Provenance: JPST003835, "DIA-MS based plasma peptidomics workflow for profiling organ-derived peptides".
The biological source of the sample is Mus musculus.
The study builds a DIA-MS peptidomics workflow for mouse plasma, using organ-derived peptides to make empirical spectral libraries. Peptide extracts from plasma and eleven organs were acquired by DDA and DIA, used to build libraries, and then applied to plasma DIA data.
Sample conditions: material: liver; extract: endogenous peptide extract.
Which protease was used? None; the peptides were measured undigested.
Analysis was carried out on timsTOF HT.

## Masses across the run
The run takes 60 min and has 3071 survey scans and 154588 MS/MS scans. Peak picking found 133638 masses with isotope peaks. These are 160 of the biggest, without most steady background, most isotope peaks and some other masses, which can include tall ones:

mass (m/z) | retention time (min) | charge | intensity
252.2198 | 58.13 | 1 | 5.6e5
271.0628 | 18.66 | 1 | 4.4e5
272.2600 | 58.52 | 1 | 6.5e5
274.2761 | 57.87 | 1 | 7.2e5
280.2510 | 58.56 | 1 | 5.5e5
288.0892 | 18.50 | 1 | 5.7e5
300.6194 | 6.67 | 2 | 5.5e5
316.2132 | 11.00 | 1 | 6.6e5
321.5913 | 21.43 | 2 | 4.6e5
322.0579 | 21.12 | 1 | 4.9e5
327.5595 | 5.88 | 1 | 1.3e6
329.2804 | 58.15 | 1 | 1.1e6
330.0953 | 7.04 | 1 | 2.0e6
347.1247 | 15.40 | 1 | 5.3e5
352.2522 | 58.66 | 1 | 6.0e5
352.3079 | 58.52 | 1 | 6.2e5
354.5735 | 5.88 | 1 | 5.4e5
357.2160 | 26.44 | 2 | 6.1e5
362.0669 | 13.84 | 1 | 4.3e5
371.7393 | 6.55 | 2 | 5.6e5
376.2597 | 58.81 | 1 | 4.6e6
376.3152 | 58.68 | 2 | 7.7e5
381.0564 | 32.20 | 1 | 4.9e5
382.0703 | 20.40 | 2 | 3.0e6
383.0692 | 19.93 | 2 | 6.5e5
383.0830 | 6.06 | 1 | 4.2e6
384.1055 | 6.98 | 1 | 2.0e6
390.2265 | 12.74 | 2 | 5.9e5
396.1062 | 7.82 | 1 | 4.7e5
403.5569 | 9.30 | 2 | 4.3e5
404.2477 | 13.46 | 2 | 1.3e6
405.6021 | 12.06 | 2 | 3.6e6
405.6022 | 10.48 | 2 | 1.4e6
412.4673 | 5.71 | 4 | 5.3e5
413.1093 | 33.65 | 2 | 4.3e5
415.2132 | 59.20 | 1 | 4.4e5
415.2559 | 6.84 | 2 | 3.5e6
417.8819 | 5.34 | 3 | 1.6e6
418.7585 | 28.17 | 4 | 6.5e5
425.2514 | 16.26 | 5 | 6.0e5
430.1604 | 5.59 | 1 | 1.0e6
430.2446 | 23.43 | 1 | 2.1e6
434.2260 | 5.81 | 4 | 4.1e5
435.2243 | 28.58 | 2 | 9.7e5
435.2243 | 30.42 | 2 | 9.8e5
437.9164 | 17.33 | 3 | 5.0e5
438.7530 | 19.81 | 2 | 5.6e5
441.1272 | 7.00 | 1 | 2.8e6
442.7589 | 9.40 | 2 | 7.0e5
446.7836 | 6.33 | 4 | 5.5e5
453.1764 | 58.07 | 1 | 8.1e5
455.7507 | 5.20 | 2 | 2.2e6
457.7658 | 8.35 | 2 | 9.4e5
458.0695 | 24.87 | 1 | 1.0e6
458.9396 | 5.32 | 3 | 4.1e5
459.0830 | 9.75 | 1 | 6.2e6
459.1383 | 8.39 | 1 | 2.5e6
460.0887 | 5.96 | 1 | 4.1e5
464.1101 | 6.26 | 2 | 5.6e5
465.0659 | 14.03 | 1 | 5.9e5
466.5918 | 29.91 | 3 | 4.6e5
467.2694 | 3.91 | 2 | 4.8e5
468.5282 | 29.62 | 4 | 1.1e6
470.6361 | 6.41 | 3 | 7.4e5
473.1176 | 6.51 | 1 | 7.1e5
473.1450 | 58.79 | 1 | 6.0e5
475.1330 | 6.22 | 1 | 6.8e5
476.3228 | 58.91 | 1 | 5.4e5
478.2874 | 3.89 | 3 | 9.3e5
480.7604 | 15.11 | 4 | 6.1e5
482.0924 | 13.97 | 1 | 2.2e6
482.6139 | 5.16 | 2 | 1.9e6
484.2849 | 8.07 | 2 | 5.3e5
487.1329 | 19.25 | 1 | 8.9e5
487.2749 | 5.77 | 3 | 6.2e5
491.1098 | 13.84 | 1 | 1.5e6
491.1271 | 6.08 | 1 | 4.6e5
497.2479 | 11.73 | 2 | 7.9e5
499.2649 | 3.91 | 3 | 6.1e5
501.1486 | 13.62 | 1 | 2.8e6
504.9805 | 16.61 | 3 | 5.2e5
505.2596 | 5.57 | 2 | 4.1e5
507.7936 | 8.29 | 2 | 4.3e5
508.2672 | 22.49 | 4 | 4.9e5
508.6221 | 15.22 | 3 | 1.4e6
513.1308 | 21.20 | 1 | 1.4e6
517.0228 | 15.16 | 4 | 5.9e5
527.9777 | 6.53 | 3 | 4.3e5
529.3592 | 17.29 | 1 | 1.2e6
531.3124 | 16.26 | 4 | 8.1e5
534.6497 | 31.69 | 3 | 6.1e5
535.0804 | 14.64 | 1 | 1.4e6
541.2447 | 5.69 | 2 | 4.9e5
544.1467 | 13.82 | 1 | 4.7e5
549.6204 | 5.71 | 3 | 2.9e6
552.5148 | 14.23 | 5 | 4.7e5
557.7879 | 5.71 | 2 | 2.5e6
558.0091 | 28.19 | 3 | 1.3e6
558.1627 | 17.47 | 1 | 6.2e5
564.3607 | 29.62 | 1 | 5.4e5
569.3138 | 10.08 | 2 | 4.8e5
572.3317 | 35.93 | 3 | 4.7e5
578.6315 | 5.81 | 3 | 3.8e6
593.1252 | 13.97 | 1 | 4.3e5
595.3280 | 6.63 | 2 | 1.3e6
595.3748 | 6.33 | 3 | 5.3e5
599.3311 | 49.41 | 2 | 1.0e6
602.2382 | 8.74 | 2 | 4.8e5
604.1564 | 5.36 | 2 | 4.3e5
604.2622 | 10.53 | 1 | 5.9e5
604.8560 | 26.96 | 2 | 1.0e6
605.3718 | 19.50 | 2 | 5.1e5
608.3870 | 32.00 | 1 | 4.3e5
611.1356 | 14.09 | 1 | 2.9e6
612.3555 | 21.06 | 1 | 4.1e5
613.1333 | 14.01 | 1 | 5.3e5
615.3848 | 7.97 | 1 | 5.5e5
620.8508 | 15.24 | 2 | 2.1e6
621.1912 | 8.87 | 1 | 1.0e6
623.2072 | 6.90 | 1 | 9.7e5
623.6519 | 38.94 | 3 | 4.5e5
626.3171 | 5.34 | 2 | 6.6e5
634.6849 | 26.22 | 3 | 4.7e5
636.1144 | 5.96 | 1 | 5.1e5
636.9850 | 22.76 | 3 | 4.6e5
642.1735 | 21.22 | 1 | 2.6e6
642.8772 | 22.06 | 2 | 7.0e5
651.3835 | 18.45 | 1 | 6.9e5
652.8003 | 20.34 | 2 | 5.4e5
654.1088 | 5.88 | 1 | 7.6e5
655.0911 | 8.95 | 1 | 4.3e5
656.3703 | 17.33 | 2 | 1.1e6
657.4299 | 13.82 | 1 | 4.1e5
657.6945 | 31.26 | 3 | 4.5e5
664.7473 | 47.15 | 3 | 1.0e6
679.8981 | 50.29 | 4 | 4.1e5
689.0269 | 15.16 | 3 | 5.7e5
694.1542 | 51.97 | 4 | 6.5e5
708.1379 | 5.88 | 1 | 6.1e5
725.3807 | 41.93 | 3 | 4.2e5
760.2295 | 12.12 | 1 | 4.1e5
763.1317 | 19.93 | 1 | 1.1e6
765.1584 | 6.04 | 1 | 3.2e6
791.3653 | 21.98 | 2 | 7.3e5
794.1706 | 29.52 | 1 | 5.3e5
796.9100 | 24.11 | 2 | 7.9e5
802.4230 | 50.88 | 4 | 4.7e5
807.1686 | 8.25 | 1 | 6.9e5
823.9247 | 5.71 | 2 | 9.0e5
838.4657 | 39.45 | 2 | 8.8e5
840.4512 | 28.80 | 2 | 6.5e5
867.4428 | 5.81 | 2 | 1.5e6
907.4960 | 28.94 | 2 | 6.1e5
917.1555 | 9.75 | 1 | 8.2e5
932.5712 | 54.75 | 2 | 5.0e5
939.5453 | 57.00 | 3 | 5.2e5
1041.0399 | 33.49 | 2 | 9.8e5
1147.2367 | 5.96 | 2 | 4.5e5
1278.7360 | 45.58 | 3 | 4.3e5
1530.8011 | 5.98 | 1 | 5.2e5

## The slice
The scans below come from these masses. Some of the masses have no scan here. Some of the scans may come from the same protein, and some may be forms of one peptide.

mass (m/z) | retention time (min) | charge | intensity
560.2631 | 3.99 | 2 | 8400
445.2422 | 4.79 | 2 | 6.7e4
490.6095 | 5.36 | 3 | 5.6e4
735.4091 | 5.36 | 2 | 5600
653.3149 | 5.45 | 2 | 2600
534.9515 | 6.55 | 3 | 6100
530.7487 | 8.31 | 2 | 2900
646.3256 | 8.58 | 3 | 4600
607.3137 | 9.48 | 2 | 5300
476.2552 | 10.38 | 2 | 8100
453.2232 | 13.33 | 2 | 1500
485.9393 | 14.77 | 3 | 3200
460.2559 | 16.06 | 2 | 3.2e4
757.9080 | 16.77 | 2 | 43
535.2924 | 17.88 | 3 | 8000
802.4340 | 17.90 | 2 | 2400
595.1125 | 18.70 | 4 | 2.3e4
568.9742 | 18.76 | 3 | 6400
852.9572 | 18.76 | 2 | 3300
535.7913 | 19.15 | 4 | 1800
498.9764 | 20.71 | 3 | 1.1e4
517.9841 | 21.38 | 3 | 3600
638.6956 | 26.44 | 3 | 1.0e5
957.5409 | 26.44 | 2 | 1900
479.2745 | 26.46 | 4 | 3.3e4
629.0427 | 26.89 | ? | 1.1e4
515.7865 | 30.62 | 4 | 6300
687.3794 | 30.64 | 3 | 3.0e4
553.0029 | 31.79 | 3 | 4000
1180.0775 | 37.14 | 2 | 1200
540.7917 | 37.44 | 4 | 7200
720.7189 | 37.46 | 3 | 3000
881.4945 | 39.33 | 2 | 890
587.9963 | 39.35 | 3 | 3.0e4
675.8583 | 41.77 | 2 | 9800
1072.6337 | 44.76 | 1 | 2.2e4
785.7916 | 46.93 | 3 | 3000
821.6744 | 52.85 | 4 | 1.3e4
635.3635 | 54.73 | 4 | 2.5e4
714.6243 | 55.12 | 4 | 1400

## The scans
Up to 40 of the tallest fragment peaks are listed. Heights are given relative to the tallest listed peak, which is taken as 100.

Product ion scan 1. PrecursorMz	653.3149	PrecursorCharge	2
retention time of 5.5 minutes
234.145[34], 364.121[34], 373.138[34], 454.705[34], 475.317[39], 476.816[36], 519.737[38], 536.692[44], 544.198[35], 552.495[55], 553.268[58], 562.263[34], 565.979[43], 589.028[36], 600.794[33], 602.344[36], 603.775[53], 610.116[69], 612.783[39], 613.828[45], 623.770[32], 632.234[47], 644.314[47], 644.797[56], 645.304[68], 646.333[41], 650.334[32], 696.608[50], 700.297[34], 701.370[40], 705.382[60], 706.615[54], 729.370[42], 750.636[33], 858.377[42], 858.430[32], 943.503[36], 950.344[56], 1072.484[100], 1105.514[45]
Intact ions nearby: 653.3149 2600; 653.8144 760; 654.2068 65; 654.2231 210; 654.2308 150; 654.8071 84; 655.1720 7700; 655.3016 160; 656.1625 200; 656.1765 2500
Peaks accounted for: 234.145 = y2, 705.382 = y6, 603.775 = y10(2+), 858.377 = b7, 1072.484 = b9, 600.794 = b10(2+), 644.314 = parent-H2O(2+), 644.797 = parent-NH3(2+), 373.138 = internal-DQE, 645.304 = parent-NH3(2+) iso1
Top candidate: VDQEEKEDVKS (prob. 95%)
Source protein: ATP synthase peripheral stalk subunit d, mitochondrial (Atp5pd, Q9DCX2)

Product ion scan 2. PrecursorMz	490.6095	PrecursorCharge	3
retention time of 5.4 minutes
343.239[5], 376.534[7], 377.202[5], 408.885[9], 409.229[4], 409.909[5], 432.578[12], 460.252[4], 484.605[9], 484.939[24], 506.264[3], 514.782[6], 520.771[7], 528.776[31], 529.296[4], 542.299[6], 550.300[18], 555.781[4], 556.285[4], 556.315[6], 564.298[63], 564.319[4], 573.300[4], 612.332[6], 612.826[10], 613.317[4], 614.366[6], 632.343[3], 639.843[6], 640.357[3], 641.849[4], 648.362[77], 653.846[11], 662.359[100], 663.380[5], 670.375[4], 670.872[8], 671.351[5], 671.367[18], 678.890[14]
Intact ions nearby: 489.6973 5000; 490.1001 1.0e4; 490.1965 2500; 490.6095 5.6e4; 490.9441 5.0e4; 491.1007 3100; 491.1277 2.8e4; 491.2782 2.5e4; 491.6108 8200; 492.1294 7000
Peaks accounted for: 343.239 = y3, 614.366 = y10(2+), 678.890 = y11(2+), 460.252 = b7(2+), 528.776 = b8(2+), 564.298 = b9(2+), 612.826 = b10(2+), 662.359 = b11(2+), 556.315 = y9-NH3(2+), 670.375 = y11-NH3(2+), 555.781 = b9-NH3(2+), 653.846 = b11-NH3(2+), 484.605 = parent-H2O(3+), 484.939 = parent-NH3(3+), 556.285 = b9-NH3(2+) iso1
Top candidate: (ac)-AEVHRRQHAPVK (prob. 99%)
Source protein: Nucleotide sugar transporter SLC35D1 (Slc35d1, A2AKQ0)

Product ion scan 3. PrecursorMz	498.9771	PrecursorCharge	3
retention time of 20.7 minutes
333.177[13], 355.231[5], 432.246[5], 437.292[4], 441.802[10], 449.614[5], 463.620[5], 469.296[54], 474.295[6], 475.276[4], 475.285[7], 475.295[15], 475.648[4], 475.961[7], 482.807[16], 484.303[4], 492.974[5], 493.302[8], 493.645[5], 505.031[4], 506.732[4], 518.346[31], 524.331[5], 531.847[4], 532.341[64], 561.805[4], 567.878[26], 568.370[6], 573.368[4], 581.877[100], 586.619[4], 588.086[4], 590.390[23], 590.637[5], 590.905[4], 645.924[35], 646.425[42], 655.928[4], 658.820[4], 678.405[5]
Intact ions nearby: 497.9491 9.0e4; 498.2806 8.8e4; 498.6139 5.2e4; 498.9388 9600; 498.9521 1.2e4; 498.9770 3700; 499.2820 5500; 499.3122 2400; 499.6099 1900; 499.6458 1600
Peaks accounted for: 333.177 = y3, 432.246 = y4, 482.807 = b9(2+), 532.341 = b10(2+), 581.877 = b11(2+), 645.924 = b12(2+), 678.405 = b6-NH3, 474.295 = b9-NH3(2+), 573.368 = b11-NH3(2+), 492.974 = parent-H2O(3+), 493.302 = parent-NH3(3+), 646.425 = b12(2+) iso1
Top candidate: RTLRPALVGVVKDA (prob. 90%)
Source protein: GrpE protein homolog 1, mitochondrial (Grpel1, Q99LP6)

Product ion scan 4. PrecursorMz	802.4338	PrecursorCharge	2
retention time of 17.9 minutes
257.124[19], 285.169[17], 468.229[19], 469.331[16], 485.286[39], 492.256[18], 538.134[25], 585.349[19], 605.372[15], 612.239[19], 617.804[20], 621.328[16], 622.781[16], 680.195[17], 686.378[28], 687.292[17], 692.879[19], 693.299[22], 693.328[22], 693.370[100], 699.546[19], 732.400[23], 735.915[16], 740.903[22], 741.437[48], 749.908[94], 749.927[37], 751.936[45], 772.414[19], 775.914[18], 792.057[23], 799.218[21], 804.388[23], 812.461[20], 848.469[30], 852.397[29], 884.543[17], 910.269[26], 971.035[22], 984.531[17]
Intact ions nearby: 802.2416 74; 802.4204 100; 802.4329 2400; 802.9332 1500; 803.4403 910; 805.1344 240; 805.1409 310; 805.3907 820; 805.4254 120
Peaks accounted for: 693.328 = y6, 285.169 = b2, 485.286 = b4, 741.437 = b6, 812.461 = b7, 693.370 = b12(2+), 749.908 = b13(2+), 740.903 = b13-H2O(2+)
Top candidate: RQSLQKAVQQSMLS (prob. 99%)
Source protein: Tax1-binding protein 3 (Tax1bp3, Q9DBG9)

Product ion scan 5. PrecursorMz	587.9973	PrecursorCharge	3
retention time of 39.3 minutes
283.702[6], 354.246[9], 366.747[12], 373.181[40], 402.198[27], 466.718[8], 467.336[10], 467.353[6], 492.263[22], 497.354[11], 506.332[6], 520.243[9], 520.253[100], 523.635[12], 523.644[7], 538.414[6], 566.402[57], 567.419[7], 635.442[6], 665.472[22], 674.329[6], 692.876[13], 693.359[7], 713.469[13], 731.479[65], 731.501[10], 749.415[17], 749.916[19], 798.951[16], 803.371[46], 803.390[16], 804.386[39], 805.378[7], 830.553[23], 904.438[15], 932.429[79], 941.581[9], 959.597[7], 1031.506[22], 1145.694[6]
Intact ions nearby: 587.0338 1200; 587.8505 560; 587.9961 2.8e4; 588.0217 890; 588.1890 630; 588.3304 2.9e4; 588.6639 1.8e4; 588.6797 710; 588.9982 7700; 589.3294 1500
Peaks accounted for: 506.332 = y4, 731.479 = y6, 830.553 = y7, 959.597 = y8, 373.181 = b3, 520.253 = b4, 803.390 = b6, 402.198 = b6(2+), 932.429 = b7, 466.718 = b7(2+), 1031.506 = b8, 692.876 = b11(2+), 749.415 = b12(2+), 798.951 = b13(2+), 941.581 = y8-H2O, 904.438 = a7, 467.336 = internal-PKKL, 566.402 = internal-PKKLV, 749.916 = b12(2+) iso1
Top candidate: RSEFPWEVPKKLVF (prob. 99%)
Source protein: S-adenosylmethionine synthase isoform type-1 (Mat1a, Q91X83)

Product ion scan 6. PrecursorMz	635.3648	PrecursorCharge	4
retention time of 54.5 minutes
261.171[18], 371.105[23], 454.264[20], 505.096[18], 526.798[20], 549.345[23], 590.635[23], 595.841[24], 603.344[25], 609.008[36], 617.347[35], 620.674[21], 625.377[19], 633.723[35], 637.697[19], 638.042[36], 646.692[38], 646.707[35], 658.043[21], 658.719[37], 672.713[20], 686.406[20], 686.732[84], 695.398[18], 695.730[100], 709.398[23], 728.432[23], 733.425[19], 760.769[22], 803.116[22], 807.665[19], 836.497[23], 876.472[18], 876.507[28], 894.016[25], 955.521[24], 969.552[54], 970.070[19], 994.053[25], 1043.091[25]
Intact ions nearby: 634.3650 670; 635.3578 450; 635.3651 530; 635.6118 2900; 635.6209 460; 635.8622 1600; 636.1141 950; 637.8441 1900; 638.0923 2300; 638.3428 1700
Peaks accounted for: 454.264 = y4, 609.008 = b16(3+), 969.552 = b17(2+), 646.707 = b17(3+), 1043.091 = b18(2+), 695.730 = b18(3+), 803.116 = b21(3+)
Top candidate: VAQDTKNILEKILRDSIFPPQI (prob. 60%)
Source protein: Immunity-related GTPase family M protein 1 (Irgm1, Q60766), if the peptide is right

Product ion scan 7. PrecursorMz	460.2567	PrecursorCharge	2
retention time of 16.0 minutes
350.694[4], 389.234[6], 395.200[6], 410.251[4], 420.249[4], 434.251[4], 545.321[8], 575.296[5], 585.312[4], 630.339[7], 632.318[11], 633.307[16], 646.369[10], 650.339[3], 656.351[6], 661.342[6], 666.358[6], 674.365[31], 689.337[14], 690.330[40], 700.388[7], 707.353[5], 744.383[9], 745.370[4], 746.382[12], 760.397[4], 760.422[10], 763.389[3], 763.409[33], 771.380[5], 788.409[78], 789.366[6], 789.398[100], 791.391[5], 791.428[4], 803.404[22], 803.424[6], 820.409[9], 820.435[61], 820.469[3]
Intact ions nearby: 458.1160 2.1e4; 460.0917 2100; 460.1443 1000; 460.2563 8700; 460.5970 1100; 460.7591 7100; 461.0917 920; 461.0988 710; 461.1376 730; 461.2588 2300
Peaks accounted for: 666.358 = y5, 763.409 = y6, 820.435 = y7, 410.251 = b4, 674.365 = b6, 788.409 = b7, 746.382 = y6-NH3, 803.404 = y7-NH3, 656.351 = b6-H2O, 771.380 = b7-NH3, 646.369 = a6, 632.318 = internal-PRYTN
Top candidate: VGPRYTNL (prob. 99%)
Source protein: Mitogen-activated protein kinase 1 (Mapk1, P63085)

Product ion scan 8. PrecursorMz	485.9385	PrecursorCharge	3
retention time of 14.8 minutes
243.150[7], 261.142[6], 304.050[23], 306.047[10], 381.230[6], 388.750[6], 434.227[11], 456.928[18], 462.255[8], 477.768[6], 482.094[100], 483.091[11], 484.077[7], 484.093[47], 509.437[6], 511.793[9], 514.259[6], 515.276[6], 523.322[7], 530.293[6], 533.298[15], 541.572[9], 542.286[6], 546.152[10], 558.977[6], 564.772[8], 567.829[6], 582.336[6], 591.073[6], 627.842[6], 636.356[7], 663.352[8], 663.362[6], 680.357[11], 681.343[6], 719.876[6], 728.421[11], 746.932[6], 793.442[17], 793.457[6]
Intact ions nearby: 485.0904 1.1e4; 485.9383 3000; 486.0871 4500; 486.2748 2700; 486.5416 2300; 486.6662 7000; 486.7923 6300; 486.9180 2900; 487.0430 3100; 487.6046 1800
Peaks accounted for: 434.227 = y4, 533.298 = y5, 680.357 = y6, 793.442 = y7, 636.356 = y11(2+), 456.928 = y12(3+), 663.362 = b6, 462.255 = b8(2+), 511.793 = b9(2+), 515.276 = y5-H2O, 627.842 = y11-NH3(2+)
Top candidate: SPKNVHLFVTGEK (prob. 90%)
Source protein: U3 small nucleolar RNA-associated protein 25 homolog (Utp25, Q8BTT6)

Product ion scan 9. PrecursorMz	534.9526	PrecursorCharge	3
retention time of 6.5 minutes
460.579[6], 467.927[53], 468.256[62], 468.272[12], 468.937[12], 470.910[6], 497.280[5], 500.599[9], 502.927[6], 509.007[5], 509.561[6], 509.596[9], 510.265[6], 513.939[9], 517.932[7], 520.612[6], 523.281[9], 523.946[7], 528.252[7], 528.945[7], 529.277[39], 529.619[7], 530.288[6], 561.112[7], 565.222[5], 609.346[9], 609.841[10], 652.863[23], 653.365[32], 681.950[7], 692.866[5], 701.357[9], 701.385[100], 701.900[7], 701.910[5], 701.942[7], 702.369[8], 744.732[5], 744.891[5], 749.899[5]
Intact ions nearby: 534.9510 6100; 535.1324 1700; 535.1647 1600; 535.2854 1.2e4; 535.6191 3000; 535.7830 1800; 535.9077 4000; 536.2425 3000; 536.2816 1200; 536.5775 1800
Peaks accounted for: 609.346 = y10(2+), 652.863 = y11(2+), 701.385 = y12(2+), 467.927 = y12(3+), 744.891 = y13(2+), 692.866 = y12-NH3(2+), 528.252 = b10-H2O(2+), 528.945 = parent-H2O(3+), 529.277 = parent-NH3(3+), 653.365 = y11(2+) iso1
Top candidate: NSPSFPEDAKKRAR (prob. 90%)
Source protein: Alanine aminotransferase 2 (Gpt2, Q8BGT5)

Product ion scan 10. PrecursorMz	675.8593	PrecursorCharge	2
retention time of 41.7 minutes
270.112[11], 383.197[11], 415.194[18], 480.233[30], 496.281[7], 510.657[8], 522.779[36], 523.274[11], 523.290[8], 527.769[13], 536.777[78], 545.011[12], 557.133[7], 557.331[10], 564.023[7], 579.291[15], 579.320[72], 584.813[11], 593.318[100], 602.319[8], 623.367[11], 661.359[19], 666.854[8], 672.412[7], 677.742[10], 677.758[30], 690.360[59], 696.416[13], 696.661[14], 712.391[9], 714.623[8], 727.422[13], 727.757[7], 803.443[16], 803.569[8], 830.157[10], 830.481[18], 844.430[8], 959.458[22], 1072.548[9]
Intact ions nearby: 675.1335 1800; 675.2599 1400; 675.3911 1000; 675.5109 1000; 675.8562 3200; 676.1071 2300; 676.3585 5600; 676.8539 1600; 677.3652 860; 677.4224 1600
Peaks accounted for: 661.359 = y6, 415.194 = b3, 690.360 = b5, 844.430 = b7, 959.458 = b8, 480.233 = b8(2+), 1072.548 = b9, 536.777 = b9(2+), 593.318 = b10(2+), 527.769 = b9-H2O(2+), 584.813 = b10-NH3(2+), 666.854 = parent-H2O(2+), 496.281 = internal-PGDLI
Top candidate: (ac)-TRDFKPGDLIF (prob. 99%)
Source protein: PC4 and SFRS1-interacting protein (Psip1, Q99JF8)

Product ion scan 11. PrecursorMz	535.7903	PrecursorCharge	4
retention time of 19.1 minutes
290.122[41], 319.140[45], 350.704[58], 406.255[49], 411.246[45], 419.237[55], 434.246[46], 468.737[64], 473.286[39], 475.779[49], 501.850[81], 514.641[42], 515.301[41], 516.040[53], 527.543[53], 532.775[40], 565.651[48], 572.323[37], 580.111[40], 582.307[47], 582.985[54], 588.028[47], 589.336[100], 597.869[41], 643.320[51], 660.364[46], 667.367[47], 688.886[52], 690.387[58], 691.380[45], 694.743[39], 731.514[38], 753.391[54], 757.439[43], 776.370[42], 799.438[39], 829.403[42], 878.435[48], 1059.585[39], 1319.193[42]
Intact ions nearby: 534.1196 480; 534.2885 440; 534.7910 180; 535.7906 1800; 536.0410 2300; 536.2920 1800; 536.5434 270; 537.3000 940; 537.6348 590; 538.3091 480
Peaks accounted for: 589.336 = y5, 690.387 = y6, 878.435 = y8, 319.140 = b3, 660.364 = b13(2+)
Top candidate: NGFPKAHLIVANGMTDKKAQ (prob. 90%)
Source protein: Very long chain fatty acid elongase 2 (Elovl2, Q9JLJ4)

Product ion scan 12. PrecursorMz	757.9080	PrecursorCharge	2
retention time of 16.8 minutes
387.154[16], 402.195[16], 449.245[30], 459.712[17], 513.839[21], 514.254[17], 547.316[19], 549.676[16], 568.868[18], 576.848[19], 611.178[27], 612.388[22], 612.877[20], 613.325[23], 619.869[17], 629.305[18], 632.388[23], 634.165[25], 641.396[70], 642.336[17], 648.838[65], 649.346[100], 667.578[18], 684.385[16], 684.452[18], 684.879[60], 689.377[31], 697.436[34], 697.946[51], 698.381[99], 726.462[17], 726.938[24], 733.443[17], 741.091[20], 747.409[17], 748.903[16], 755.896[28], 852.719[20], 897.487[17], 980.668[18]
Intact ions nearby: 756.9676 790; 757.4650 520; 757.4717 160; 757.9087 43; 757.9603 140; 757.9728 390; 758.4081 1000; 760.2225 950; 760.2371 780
Peaks accounted for: 613.325 = b11(2+), 648.838 = b12(2+), 698.381 = b13(2+), 649.346 = y12-NH3(2+), 689.377 = b13-H2O(2+), 748.903 = parent-H2O(2+)
Top candidate: VTEKVTHTITDAVT (prob. 60%)
Source protein: Protein FAM25A (Fam25a, Q8CF02), if the peptide is right

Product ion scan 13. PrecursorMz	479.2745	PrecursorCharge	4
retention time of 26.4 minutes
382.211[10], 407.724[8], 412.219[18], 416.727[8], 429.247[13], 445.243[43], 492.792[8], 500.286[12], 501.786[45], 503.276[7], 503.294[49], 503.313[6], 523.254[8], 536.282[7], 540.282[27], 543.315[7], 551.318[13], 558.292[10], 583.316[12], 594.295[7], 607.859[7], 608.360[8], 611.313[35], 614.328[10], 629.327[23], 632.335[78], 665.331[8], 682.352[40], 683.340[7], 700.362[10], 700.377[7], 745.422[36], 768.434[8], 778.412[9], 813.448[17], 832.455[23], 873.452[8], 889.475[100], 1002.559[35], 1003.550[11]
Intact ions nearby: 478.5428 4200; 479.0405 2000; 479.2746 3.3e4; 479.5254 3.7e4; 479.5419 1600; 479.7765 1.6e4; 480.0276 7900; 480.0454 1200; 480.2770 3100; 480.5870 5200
Peaks accounted for: 503.294 = y4, 632.335 = y5, 745.422 = y6, 832.455 = y7, 416.727 = y7(2+), 889.475 = y8, 445.243 = y8(2+), 1002.559 = y9, 501.786 = y9(2+), 551.318 = y10(2+), 607.859 = y11(2+), 558.292 = b5, 629.327 = b6, 700.362 = b7, 813.448 = b8, 614.328 = y5-H2O, 407.724 = y7-H2O(2+), 412.219 = b4-H2O, 540.282 = b5-H2O, 611.313 = b6-H2O, 682.352 = b7-H2O, 683.340 = b7-NH3, 429.247 = internal-AKTQ, 608.360 = y11(2+) iso1
Top candidate: EAKTQAALVLGSLEARKE (prob. 99%)
Source protein: Formimidoyltransferase-cyclodeaminase (Ftcd, Q91XD4)

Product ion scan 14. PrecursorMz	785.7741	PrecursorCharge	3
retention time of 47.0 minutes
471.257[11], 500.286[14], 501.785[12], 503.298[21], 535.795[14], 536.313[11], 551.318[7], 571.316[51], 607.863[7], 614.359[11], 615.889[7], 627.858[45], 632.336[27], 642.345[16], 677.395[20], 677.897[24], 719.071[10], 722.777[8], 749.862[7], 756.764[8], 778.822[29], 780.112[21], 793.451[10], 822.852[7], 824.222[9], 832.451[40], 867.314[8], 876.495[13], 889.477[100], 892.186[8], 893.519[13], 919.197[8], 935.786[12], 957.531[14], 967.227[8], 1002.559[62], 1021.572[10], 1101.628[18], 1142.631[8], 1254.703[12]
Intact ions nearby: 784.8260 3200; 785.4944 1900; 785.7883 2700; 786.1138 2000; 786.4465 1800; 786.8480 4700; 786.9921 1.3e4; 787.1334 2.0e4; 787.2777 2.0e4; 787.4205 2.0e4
Against scan 13, this peptide measures about 441.23 Da heavier. Recurring here: scan 13's y4, y5, y7, y8, y9, y9(2+), y10(2+) and y11(2+). Moved by the same mass: that scan's b8 to 1254.703 (b12 here).
Peaks accounted for: 503.298 = y4, 632.336 = y5, 832.451 = y7, 889.477 = y8, 1002.559 = y9, 501.785 = y9(2+), 1101.628 = y10, 551.318 = y10(2+), 607.863 = y11(2+), 793.451 = y15(2+), 957.531 = y18(2+), 1021.572 = y19(2+), 571.316 = b5, 642.345 = b6, 500.286 = b9(2+), 535.795 = b10(2+), 1254.703 = b12, 627.858 = b12(2+), 677.395 = b13(2+), 780.112 = parent-NH3(3+), 677.897 = b13(2+) iso1
Top candidate: SLLQEAKTQAALVLGSLEARKE (prob. 90%)
Source protein: Formimidoyltransferase-cyclodeaminase (Ftcd, Q91XD4)

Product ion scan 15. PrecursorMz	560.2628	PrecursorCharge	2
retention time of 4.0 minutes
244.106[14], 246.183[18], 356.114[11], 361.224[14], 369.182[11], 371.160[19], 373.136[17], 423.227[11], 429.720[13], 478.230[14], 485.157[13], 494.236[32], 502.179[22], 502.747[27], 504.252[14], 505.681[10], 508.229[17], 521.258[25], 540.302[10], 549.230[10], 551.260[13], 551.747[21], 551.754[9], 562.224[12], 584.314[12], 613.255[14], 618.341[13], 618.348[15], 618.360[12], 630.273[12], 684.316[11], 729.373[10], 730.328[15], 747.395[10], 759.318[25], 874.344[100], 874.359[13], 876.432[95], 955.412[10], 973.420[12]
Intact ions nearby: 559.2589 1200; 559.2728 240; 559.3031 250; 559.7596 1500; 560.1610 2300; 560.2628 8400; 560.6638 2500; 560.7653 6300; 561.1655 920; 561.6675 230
Peaks accounted for: 246.183 = y2, 618.348 = y5, 747.395 = y6, 876.432 = y7, 502.747 = y8(2+), 373.136 = b3, 502.179 = b4, 630.273 = b5, 759.318 = b6, 874.344 = b7, 973.420 = b8, 729.373 = y6-H2O, 429.720 = y7-H2O(2+), 494.236 = y8-NH3(2+), 356.114 = b3-NH3, 485.157 = b4-NH3, 613.255 = b5-NH3, 371.160 = b6-H2O(2+), 955.412 = b8-H2O, 551.260 = parent-H2O(2+), 551.747 = parent-NH3(2+)
Top candidate: DQEEKEDVK (prob. 99%)
Source protein: ATP synthase peripheral stalk subunit d, mitochondrial (Atp5pd, Q9DCX2)

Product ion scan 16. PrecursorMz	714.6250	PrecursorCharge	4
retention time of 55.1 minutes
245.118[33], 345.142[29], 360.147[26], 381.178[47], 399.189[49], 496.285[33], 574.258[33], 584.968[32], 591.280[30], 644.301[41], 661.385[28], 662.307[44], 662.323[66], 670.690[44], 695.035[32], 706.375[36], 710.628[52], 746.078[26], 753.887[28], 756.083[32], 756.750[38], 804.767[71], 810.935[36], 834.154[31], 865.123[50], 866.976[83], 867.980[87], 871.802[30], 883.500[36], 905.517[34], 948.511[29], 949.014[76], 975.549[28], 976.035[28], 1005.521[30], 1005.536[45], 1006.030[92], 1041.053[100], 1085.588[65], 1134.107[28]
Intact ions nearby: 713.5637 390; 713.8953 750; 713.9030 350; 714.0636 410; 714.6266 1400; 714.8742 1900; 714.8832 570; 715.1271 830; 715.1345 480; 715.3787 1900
Peaks accounted for: 245.118 = y2, 753.887 = y12(2+), 866.976 = y14(2+), 948.511 = y15(2+), 1005.521 = y16(2+), 670.690 = y16(3+), 1041.053 = y17(2+), 804.767 = y20(3+), 345.142 = b3, 591.280 = b5, 662.307 = b6, 905.517 = b16(2+), 574.258 = b5-NH3, 644.301 = b6-H2O
Top candidate: QDTVFALANYILFKGKWKQPFDPE (prob. 90%)
Source protein: Alpha-1-antitrypsin 1-4 (Serpina1d, Q00897)

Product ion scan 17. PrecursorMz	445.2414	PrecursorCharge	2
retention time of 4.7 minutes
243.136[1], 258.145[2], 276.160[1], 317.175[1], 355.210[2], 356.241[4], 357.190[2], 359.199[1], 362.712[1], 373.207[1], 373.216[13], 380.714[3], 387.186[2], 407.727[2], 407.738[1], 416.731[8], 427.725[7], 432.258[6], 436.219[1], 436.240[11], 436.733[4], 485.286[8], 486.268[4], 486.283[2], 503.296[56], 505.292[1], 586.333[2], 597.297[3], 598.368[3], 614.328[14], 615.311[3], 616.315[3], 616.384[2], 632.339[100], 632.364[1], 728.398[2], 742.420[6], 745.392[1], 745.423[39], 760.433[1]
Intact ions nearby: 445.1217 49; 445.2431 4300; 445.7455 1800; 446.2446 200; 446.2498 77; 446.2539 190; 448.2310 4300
Against scan 13, this peptide measures about 1024.60 Da lighter. Shared peaks include that scan's y4, y5, y6 and y7(2+).
Peaks accounted for: 276.160 = y2, 432.258 = y3, 503.296 = y4, 632.339 = y5, 745.423 = y6, 373.216 = y6(2+), 416.731 = y7(2+), 258.145 = b3, 387.186 = b4, 614.328 = b6, 742.420 = b7, 485.286 = y4-H2O, 486.268 = y4-NH3, 615.311 = y5-NH3, 728.398 = y6-NH3, 407.727 = y7-H2O(2+), 597.297 = b6-NH3, 362.712 = b7-H2O(2+), 586.333 = a6, 436.240 = parent-H2O(2+), 436.733 = parent-NH3(2+), 243.136 = internal-LE, 356.241 = internal-ARK, 357.190 = internal-EAR
Top candidate: GSLEARKE (prob. 99%)
Source protein: Formimidoyltransferase-cyclodeaminase (Ftcd, Q91XD4)

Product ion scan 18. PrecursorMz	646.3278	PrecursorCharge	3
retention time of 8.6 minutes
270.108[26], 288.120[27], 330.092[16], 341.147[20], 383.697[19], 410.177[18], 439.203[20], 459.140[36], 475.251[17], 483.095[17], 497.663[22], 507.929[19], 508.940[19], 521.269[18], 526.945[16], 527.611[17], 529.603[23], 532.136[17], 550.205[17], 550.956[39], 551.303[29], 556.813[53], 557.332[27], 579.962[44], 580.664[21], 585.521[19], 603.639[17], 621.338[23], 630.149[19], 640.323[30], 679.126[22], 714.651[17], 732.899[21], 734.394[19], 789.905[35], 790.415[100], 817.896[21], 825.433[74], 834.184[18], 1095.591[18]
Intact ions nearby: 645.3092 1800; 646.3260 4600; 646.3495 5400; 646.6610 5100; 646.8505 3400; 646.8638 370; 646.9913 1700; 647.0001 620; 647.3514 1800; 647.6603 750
Peaks accounted for: 557.332 = y5, 556.813 = y10(2+), 732.899 = y13(2+), 789.905 = y15(2+), 825.433 = y16(2+), 288.120 = b3, 1095.591 = y10-NH3, 270.108 = b3-H2O, 341.147 = b4-H2O, 640.323 = parent-H2O(3+), 410.177 = internal-GSHQ
Top candidate: (ac)-SASAGGSHQPSQSRAIPTR (prob. 90%)
Source protein: Eukaryotic translation initiation factor 4E-binding protein 2 (Eif4ebp2, P70445)

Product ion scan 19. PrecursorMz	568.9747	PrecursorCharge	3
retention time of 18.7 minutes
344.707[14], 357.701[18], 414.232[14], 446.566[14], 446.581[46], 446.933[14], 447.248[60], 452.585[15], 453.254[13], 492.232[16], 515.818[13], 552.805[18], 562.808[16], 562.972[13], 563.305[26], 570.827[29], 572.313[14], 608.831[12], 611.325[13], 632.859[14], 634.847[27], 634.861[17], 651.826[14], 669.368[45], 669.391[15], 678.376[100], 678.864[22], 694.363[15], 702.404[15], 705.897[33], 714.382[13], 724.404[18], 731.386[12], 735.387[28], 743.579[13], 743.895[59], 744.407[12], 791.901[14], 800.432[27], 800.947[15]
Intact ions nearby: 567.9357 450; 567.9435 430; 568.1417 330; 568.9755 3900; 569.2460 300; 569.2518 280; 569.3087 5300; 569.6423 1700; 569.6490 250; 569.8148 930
Peaks accounted for: 714.382 = b6, 357.701 = b6(2+), 570.827 = b10(2+), 634.861 = b11(2+), 678.376 = b12(2+), 743.895 = b13(2+), 800.432 = b14(2+), 669.368 = b12-H2O(2+), 735.387 = b13-NH3(2+), 562.972 = parent-H2O(3+), 563.305 = parent-NH3(3+)
Top candidate: TRQSLQKAVQQSMLS (prob. 90%)
Source protein: Tax1-binding protein 3 (Tax1bp3, Q9DBG9)

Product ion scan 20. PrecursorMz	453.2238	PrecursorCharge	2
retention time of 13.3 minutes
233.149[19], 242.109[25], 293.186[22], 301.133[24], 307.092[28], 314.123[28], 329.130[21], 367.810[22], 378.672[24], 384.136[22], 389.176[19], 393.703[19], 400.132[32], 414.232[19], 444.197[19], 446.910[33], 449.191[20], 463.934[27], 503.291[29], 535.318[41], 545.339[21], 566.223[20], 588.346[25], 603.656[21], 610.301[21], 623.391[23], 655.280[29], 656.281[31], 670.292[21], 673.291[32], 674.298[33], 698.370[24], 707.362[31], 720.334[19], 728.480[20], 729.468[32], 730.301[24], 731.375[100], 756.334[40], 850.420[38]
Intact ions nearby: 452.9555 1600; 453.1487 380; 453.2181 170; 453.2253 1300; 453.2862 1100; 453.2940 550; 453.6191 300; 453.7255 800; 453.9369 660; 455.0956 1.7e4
Peaks accounted for: 233.149 = y2, 731.375 = y6, 673.291 = b6, 655.280 = b6-H2O, 756.334 = b7-H2O, 378.672 = b7-H2O(2+)
Top candidate: SSPHYTTL (prob. 30%)
Source protein: Alpha-mannosidase 2 (Man2a1, P27046), if the peptide is right

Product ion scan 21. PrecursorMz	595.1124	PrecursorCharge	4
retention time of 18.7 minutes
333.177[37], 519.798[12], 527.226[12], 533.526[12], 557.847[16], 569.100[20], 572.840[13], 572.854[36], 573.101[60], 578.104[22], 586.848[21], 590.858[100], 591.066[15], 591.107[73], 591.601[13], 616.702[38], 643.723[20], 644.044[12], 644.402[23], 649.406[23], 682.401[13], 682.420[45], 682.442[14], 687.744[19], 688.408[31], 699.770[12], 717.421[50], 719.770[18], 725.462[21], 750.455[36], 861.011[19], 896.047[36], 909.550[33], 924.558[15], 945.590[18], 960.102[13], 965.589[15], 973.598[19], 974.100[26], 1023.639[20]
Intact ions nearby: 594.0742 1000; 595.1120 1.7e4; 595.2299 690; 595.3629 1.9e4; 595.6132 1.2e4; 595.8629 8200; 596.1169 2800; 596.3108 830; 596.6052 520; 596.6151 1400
Peaks accounted for: 333.177 = y3, 965.589 = y18(2+), 717.421 = y20(3+), 750.455 = y21(3+), 973.598 = b18(2+), 649.406 = b18(3+), 682.420 = b19(3+), 590.858 = parent-NH3(4+), 591.107 = parent-NH3(4+) iso1, 974.100 = b18(2+) iso1
Top candidate: KVGYKLHGRTLRPALVGVVKDA (prob. 60%)
Source protein: GrpE protein homolog 1, mitochondrial (Grpel1, Q99LP6), if the peptide is right

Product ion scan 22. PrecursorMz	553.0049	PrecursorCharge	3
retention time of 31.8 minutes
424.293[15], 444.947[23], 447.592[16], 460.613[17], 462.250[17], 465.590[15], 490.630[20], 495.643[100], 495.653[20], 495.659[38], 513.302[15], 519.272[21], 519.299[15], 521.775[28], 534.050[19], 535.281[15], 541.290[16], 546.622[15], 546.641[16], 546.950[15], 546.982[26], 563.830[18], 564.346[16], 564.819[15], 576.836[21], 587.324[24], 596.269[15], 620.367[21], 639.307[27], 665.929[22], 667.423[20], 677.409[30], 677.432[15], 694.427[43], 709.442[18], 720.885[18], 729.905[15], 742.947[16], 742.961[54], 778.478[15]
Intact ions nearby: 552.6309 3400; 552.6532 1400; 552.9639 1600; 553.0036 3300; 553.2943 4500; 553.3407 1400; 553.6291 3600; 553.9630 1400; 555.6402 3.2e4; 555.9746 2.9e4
Peaks accounted for: 665.929 = y13(2+), 694.427 = y14(2+), 742.961 = y15(2+), 495.643 = y15(3+), 778.478 = y16(2+)
Top candidate: TAPGPGLGPRVGPLLVR (prob. 90%)
Source protein: Peroxisomal ATPase PEX6 (Pex6, Q99LC9)

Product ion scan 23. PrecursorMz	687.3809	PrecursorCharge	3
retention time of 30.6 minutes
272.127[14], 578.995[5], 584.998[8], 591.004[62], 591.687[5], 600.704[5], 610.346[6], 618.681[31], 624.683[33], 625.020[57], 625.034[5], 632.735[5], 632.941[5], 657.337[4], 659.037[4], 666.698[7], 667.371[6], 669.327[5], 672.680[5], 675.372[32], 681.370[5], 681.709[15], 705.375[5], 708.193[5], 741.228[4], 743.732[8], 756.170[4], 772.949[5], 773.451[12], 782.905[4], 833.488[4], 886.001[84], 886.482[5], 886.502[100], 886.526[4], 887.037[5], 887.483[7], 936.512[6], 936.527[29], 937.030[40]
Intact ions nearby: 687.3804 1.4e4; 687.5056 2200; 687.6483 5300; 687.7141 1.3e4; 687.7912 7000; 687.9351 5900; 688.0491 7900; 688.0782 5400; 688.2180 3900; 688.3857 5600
Peaks accounted for: 705.375 = y6, 833.488 = y7, 772.949 = y13(2+), 886.001 = y15(2+), 591.004 = y15(3+), 936.527 = y16(2+), 624.683 = y16(3+), 272.127 = b3-H2O, 681.370 = parent-H2O(3+), 681.709 = parent-NH3(3+), 625.020 = y16(3+) iso1, 886.502 = y15(2+) iso1, 937.030 = y16(2+) iso1
Top candidate: STTPEEVLEKLKTEAEKK (prob. 90%)
Source protein: UPF0235 protein C15orf40 homolog (Q9CRC3)

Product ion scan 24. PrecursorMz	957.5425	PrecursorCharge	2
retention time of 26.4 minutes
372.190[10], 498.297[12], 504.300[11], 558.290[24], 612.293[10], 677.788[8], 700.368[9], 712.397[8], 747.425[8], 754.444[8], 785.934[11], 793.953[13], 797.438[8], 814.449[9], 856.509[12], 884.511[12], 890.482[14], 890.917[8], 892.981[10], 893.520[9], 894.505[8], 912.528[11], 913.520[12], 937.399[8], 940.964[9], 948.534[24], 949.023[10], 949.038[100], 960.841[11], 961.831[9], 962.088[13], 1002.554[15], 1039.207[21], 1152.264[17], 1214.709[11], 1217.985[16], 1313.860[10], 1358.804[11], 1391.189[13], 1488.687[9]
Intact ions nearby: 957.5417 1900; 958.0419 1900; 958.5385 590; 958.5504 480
The same neutral mass as scan 13, at another charge and at about the same time. Shared peaks include that scan's b5, b7 and y9.
Peaks accounted for: 1002.554 = y9, 1214.709 = y11, 558.290 = b5, 700.368 = b7, 912.528 = b9, 814.449 = y7-H2O, 884.511 = y17-NH3(2+), 612.293 = b6-NH3, 894.505 = b9-H2O, 504.300 = b10-H2O(2+), 948.534 = parent-H2O(2+), 949.023 = parent-NH3(2+), 372.190 = internal-TQAA
Top candidate: EAKTQAALVLGSLEARKE (prob. 60%)
Source protein: Formimidoyltransferase-cyclodeaminase (Ftcd, Q91XD4), if the peptide is right

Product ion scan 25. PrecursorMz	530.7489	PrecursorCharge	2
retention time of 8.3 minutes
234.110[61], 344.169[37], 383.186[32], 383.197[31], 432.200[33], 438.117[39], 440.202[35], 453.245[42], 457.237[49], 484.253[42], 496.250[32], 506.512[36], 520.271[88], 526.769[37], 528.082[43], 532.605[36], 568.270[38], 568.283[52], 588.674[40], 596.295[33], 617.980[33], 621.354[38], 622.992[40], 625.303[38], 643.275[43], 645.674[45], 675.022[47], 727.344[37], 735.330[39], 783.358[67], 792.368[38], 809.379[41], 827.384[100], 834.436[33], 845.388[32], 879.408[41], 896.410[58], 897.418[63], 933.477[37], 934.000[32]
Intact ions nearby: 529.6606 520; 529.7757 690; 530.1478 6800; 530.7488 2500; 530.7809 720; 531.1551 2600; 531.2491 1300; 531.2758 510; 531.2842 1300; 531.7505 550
Peaks accounted for: 234.110 = y2, 735.330 = y8, 383.197 = b4, 568.270 = b6, 625.303 = b7, 827.384 = b9, 809.379 = b9-H2O, 896.410 = b10-H2O, 897.418 = b10-H2O iso1
Top candidate: PDIGGQGTTSQ (prob. 99%)
Source protein: Isocitrate dehydrogenase [NAD] subunit gamma 1, mitochondrial (Idh3g, P70404)

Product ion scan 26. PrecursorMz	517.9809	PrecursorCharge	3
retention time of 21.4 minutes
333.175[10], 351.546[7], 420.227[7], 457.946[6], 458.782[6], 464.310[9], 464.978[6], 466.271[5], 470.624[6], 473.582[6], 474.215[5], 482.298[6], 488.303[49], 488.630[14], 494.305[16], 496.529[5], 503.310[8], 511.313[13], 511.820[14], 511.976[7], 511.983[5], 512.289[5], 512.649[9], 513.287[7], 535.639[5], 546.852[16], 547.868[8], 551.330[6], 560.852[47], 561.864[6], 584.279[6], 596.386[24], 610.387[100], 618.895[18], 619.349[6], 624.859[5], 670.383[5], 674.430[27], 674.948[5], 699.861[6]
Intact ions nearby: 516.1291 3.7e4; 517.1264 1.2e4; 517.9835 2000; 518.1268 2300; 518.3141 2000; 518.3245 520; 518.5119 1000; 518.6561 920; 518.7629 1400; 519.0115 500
Compared with scan 3, the neutral mass is about 57.01 Da heavier. The peaks in common include scan 3's y3. Shifted by that mass, divided by the ion's charge: that scan's b9(2+) to 511.313 (b10(2+) here), b10(2+) to 560.852 (b11(2+) here), b11(2+) to 610.387 (b12(2+) here), b12(2+) to 674.430 (b13(2+) here).
Peaks accounted for: 333.175 = y3, 511.313 = b10(2+), 560.852 = b11(2+), 610.387 = b12(2+), 674.430 = b13(2+), 670.383 = y7-NH3, 511.976 = parent-H2O(3+)
Top candidate: GRTLRPALVGVVKDA (prob. 90%)
Source protein: GrpE protein homolog 1, mitochondrial (Grpel1, Q99LP6)

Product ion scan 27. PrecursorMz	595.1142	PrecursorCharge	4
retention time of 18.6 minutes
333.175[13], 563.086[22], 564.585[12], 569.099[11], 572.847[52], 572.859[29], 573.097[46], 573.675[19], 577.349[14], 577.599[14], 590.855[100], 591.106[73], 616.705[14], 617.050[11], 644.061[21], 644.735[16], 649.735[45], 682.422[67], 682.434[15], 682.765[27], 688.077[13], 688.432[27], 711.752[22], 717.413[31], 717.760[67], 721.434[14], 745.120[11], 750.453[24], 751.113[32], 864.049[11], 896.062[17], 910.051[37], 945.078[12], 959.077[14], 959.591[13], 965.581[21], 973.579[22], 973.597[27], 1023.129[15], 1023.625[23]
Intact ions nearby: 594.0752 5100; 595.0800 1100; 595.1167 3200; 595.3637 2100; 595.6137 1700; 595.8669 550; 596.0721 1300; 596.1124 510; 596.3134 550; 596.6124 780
Relative to scan 26, this peptide measures about 825.51 Da heavier. The peaks in common include scan 26's y3. Moved by the same mass, divided by the ion's charge: scan 26's b11(2+) to 973.597 (b18(2+) here), b12(2+) to 1023.129 (b19(2+) here).
Peaks accounted for: 333.175 = y3, 965.581 = y18(2+), 644.061 = y18(3+), 717.413 = y20(3+), 750.453 = y21(3+), 563.086 = y21(4+), 973.597 = b18(2+), 1023.129 = b19(2+), 682.422 = b19(3+), 590.855 = parent-NH3(4+), 591.106 = parent-NH3(4+) iso1, 1023.625 = b19(2+) iso1
Top candidate: KVGYKLHGRTLRPALVGVVKDA (prob. 60%)
Source protein: GrpE protein homolog 1, mitochondrial (Grpel1, Q99LP6), if the peptide is right

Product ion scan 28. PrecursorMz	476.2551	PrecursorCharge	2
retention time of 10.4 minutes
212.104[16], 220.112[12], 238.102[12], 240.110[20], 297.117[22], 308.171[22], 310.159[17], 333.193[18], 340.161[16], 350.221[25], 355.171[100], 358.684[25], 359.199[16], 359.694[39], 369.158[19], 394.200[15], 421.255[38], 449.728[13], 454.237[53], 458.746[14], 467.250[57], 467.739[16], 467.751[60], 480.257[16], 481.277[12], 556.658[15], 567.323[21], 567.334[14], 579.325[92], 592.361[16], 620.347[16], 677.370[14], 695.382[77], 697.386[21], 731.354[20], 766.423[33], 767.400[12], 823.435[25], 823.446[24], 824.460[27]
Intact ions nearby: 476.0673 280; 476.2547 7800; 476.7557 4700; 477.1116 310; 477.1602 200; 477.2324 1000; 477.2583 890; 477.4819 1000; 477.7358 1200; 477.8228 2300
Peaks accounted for: 355.171 = y3, 454.237 = y4, 567.323 = y5, 695.382 = y7, 766.423 = y8, 823.446 = y9, 297.117 = b4-NH3, 480.257 = b6-H2O, 579.325 = b7-H2O, 467.250 = parent-H2O(2+), 467.739 = parent-NH3(2+), 308.171 = internal-VHA, 421.255 = internal-ALVH, 467.751 = parent-H2O(2+) iso1
Top candidate: QGAGALVHAQ (prob. 99%)
Source protein: Cysteine and glycine-rich protein 2 (Csrp2, P97314)

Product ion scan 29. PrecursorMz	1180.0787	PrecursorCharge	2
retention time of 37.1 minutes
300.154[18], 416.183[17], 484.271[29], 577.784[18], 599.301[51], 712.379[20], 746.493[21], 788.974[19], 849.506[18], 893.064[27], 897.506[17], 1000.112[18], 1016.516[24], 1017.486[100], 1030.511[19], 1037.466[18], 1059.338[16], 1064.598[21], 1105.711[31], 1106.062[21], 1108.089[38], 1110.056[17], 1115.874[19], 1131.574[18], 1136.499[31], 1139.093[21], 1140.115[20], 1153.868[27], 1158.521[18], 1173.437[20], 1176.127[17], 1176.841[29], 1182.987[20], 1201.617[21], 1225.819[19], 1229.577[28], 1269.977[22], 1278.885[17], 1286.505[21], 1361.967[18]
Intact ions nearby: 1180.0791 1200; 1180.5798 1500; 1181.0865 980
Peaks accounted for: 1017.486 = y9, 1201.617 = y11, 484.271 = b5, 599.301 = b6, 712.379 = b7, 1158.521 = b11, 1229.577 = b12, 300.154 = internal-EVA
Top candidate: AIEVADISTEEALPNLSNTEKD (prob. 90%)
Source protein: Interferon, alpha-inducible protein 27 (Ifi27, Q8C6G0)

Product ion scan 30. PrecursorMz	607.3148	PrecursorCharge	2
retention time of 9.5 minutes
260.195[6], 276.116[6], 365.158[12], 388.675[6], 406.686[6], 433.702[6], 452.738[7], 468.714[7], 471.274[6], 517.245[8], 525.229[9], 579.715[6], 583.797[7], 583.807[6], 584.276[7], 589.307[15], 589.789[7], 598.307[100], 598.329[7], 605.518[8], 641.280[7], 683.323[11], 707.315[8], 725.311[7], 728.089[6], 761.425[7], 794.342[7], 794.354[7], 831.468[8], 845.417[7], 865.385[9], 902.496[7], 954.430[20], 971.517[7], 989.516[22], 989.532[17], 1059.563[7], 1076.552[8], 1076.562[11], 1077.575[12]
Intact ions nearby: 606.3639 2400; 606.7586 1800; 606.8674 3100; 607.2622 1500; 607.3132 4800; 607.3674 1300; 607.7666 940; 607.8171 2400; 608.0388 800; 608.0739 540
Peaks accounted for: 260.195 = y2, 831.468 = y9, 902.496 = y10, 989.532 = y11, 1076.562 = y12, 725.311 = b8, 406.686 = b9(2+), 954.430 = b11, 971.517 = y11-H2O, 365.158 = b4-H2O, 707.315 = b8-H2O, 794.342 = b9-H2O, 865.385 = b10-H2O, 468.714 = b11-H2O(2+), 598.307 = parent-H2O(2+)
Top candidate: HSSAAAEASAALK (prob. 99%)
Source protein: Alanine aminotransferase 2 (Gpt2, Q8BGT5)

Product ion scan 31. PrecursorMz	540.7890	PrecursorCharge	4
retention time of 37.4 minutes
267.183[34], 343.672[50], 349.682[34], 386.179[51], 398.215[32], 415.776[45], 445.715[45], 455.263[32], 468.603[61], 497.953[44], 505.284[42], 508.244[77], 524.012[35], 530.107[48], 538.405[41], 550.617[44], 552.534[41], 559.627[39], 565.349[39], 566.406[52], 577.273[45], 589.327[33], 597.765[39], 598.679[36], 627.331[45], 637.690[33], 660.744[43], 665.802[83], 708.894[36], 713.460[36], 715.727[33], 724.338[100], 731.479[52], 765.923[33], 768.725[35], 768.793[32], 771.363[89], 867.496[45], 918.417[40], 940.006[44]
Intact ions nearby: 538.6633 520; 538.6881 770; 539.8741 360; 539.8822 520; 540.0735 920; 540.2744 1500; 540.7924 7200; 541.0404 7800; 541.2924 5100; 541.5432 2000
Relative to scan 5, this peptide measures about 398.16 Da heavier. Shared peaks include that scan's y6. Moved by the same mass, divided by the ion's charge: that scan's b4 to 918.417 (b8 here), b7(2+) to 665.802 (b11(2+) here).
Peaks accounted for: 731.479 = y6, 415.776 = y7(2+), 771.363 = b7, 386.179 = b7(2+), 918.417 = b8, 508.244 = b9(2+), 665.802 = b11(2+)
Top candidate: GHFGRSEFPWEVPKKLVF (prob. 90%)
Source protein: S-adenosylmethionine synthase isoform type-1 (Mat1a, Q91X83)

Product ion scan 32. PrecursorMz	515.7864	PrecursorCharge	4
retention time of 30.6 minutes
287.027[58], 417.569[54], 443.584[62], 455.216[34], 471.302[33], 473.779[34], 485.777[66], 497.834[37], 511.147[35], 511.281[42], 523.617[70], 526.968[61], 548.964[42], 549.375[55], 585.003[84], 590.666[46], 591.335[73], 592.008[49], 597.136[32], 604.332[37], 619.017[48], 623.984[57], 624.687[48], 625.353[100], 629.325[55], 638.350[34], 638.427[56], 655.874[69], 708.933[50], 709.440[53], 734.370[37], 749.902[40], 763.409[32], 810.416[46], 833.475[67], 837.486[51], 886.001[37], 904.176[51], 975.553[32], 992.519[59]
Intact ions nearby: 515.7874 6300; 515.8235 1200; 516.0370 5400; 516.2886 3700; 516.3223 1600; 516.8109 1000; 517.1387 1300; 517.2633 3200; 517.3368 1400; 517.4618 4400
Same neutral mass as scan 23, in a different charge state and at about the same time. Shared peaks include that scan's y7, y15(2+) and y16(3+).
Peaks accounted for: 604.332 = y5, 833.475 = y7, 473.779 = y8(2+), 886.001 = y15(2+), 624.687 = y16(3+), 511.281 = parent-H2O(4+)
Top candidate: STTPEEVLEKLKTEAEKK (prob. 90%)
Source protein: UPF0235 protein C15orf40 homolog (Q9CRC3)

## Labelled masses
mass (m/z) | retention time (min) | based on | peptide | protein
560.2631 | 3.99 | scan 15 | DQEEKEDVK | Atp5pd
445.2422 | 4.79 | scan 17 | GSLEARKE | Ftcd
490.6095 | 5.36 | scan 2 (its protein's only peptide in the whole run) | (ac)-AEVHRRQHAPVK | Slc35d1 (rests on one peptide)
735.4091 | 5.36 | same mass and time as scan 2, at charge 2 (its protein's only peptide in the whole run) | (ac)-AEVHRRQHAPVK | Slc35d1 (rests on one peptide)
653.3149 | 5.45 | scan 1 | VDQEEKEDVKS | Atp5pd
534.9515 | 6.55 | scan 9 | NSPSFPEDAKKRAR | Gpt2
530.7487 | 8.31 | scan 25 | PDIGGQGTTSQ | Idh3g
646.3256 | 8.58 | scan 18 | (ac)-SASAGGSHQPSQSRAIPTR | Eif4ebp2
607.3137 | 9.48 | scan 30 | HSSAAAEASAALK | Gpt2
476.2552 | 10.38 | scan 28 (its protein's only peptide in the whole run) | QGAGALVHAQ | Csrp2 (rests on one peptide)
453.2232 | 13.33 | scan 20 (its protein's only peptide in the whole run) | SSPHYTTL (only a guess) | Man2a1, if the peptide is right (rests on one peptide)
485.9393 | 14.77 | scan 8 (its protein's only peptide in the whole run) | SPKNVHLFVTGEK | Utp25 (rests on one peptide)
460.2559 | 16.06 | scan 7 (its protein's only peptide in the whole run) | VGPRYTNL | Mapk1 (rests on one peptide)
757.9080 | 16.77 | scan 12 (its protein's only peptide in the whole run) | VTEKVTHTITDAVT (uncertain) | Fam25a, if the peptide is right (rests on one peptide)
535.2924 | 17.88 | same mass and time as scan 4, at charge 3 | RQSLQKAVQQSMLS | Tax1bp3
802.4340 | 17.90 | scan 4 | RQSLQKAVQQSMLS | Tax1bp3
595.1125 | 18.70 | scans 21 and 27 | KVGYKLHGRTLRPALVGVVKDA (uncertain) | Grpel1, if the peptide is right
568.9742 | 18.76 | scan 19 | TRQSLQKAVQQSMLS | Tax1bp3
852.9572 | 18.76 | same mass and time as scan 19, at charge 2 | TRQSLQKAVQQSMLS | Tax1bp3
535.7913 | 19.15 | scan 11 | NGFPKAHLIVANGMTDKKAQ | Elovl2
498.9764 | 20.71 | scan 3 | RTLRPALVGVVKDA | Grpel1
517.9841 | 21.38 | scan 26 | GRTLRPALVGVVKDA | Grpel1
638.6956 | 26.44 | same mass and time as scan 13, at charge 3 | EAKTQAALVLGSLEARKE | Ftcd
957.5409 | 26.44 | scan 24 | EAKTQAALVLGSLEARKE (uncertain) | Ftcd, if the peptide is right
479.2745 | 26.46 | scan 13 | EAKTQAALVLGSLEARKE | Ftcd
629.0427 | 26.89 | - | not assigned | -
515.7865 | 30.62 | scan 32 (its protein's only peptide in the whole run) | STTPEEVLEKLKTEAEKK | UPF0235 protein C15orf40 homolog (Q9CRC3) (rests on one peptide)
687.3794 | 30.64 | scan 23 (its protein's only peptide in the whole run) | STTPEEVLEKLKTEAEKK | UPF0235 protein C15orf40 homolog (Q9CRC3) (rests on one peptide)
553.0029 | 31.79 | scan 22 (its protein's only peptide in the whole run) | TAPGPGLGPRVGPLLVR | Pex6 (rests on one peptide)
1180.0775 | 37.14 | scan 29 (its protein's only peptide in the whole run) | AIEVADISTEEALPNLSNTEKD | Ifi27 (rests on one peptide)
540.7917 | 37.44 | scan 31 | GHFGRSEFPWEVPKKLVF | Mat1a
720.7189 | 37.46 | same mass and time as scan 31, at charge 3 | GHFGRSEFPWEVPKKLVF | Mat1a
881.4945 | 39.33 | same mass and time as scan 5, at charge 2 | RSEFPWEVPKKLVF | Mat1a
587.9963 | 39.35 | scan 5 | RSEFPWEVPKKLVF | Mat1a
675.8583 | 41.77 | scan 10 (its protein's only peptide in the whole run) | (ac)-TRDFKPGDLIF | Psip1 (rests on one peptide)
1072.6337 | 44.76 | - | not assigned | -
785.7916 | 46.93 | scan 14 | SLLQEAKTQAALVLGSLEARKE | Ftcd
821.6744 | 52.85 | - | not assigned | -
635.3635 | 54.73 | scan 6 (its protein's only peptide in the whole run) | VAQDTKNILEKILRDSIFPPQI (uncertain) | Irgm1, if the peptide is right (rests on one peptide)
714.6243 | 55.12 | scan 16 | QDTVFALANYILFKGKWKQPFDPE | Serpina1d

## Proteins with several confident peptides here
- Scans 1 and 15: 2 peptides of ATP synthase peripheral stalk subunit d, mitochondrial (Atp5pd, Q9DCX2). These scans cover residues 90-100 of its 161 residues.
- Scans 3 and 26: 2 peptides of GrpE protein homolog 1, mitochondrial (Grpel1, Q99LP6). These scans cover residues 203-217 of its 217 residues. Scans 21 and 27 may belong here too.
- Scans 4 and 19: 2 peptides of Tax1-binding protein 3 (Tax1bp3, Q9DBG9). These scans cover residues 110-124 of its 124 residues.
- Scans 5 and 31: 2 peptides of S-adenosylmethionine synthase isoform type-1 (Mat1a, Q91X83). These scans cover residues 379-396 of its 396 residues.
- Scans 9 and 30: 2 peptides of Alanine aminotransferase 2 (Gpt2, Q8BGT5). These scans cover residues 24-36 and 123-136 of its 522 residues.
- Scans 13, 14 and 17: 3 peptides of Formimidoyltransferase-cyclodeaminase (Ftcd, Q91XD4). These scans cover residues 520-541 of its 541 residues. Scan 24 may belong here too.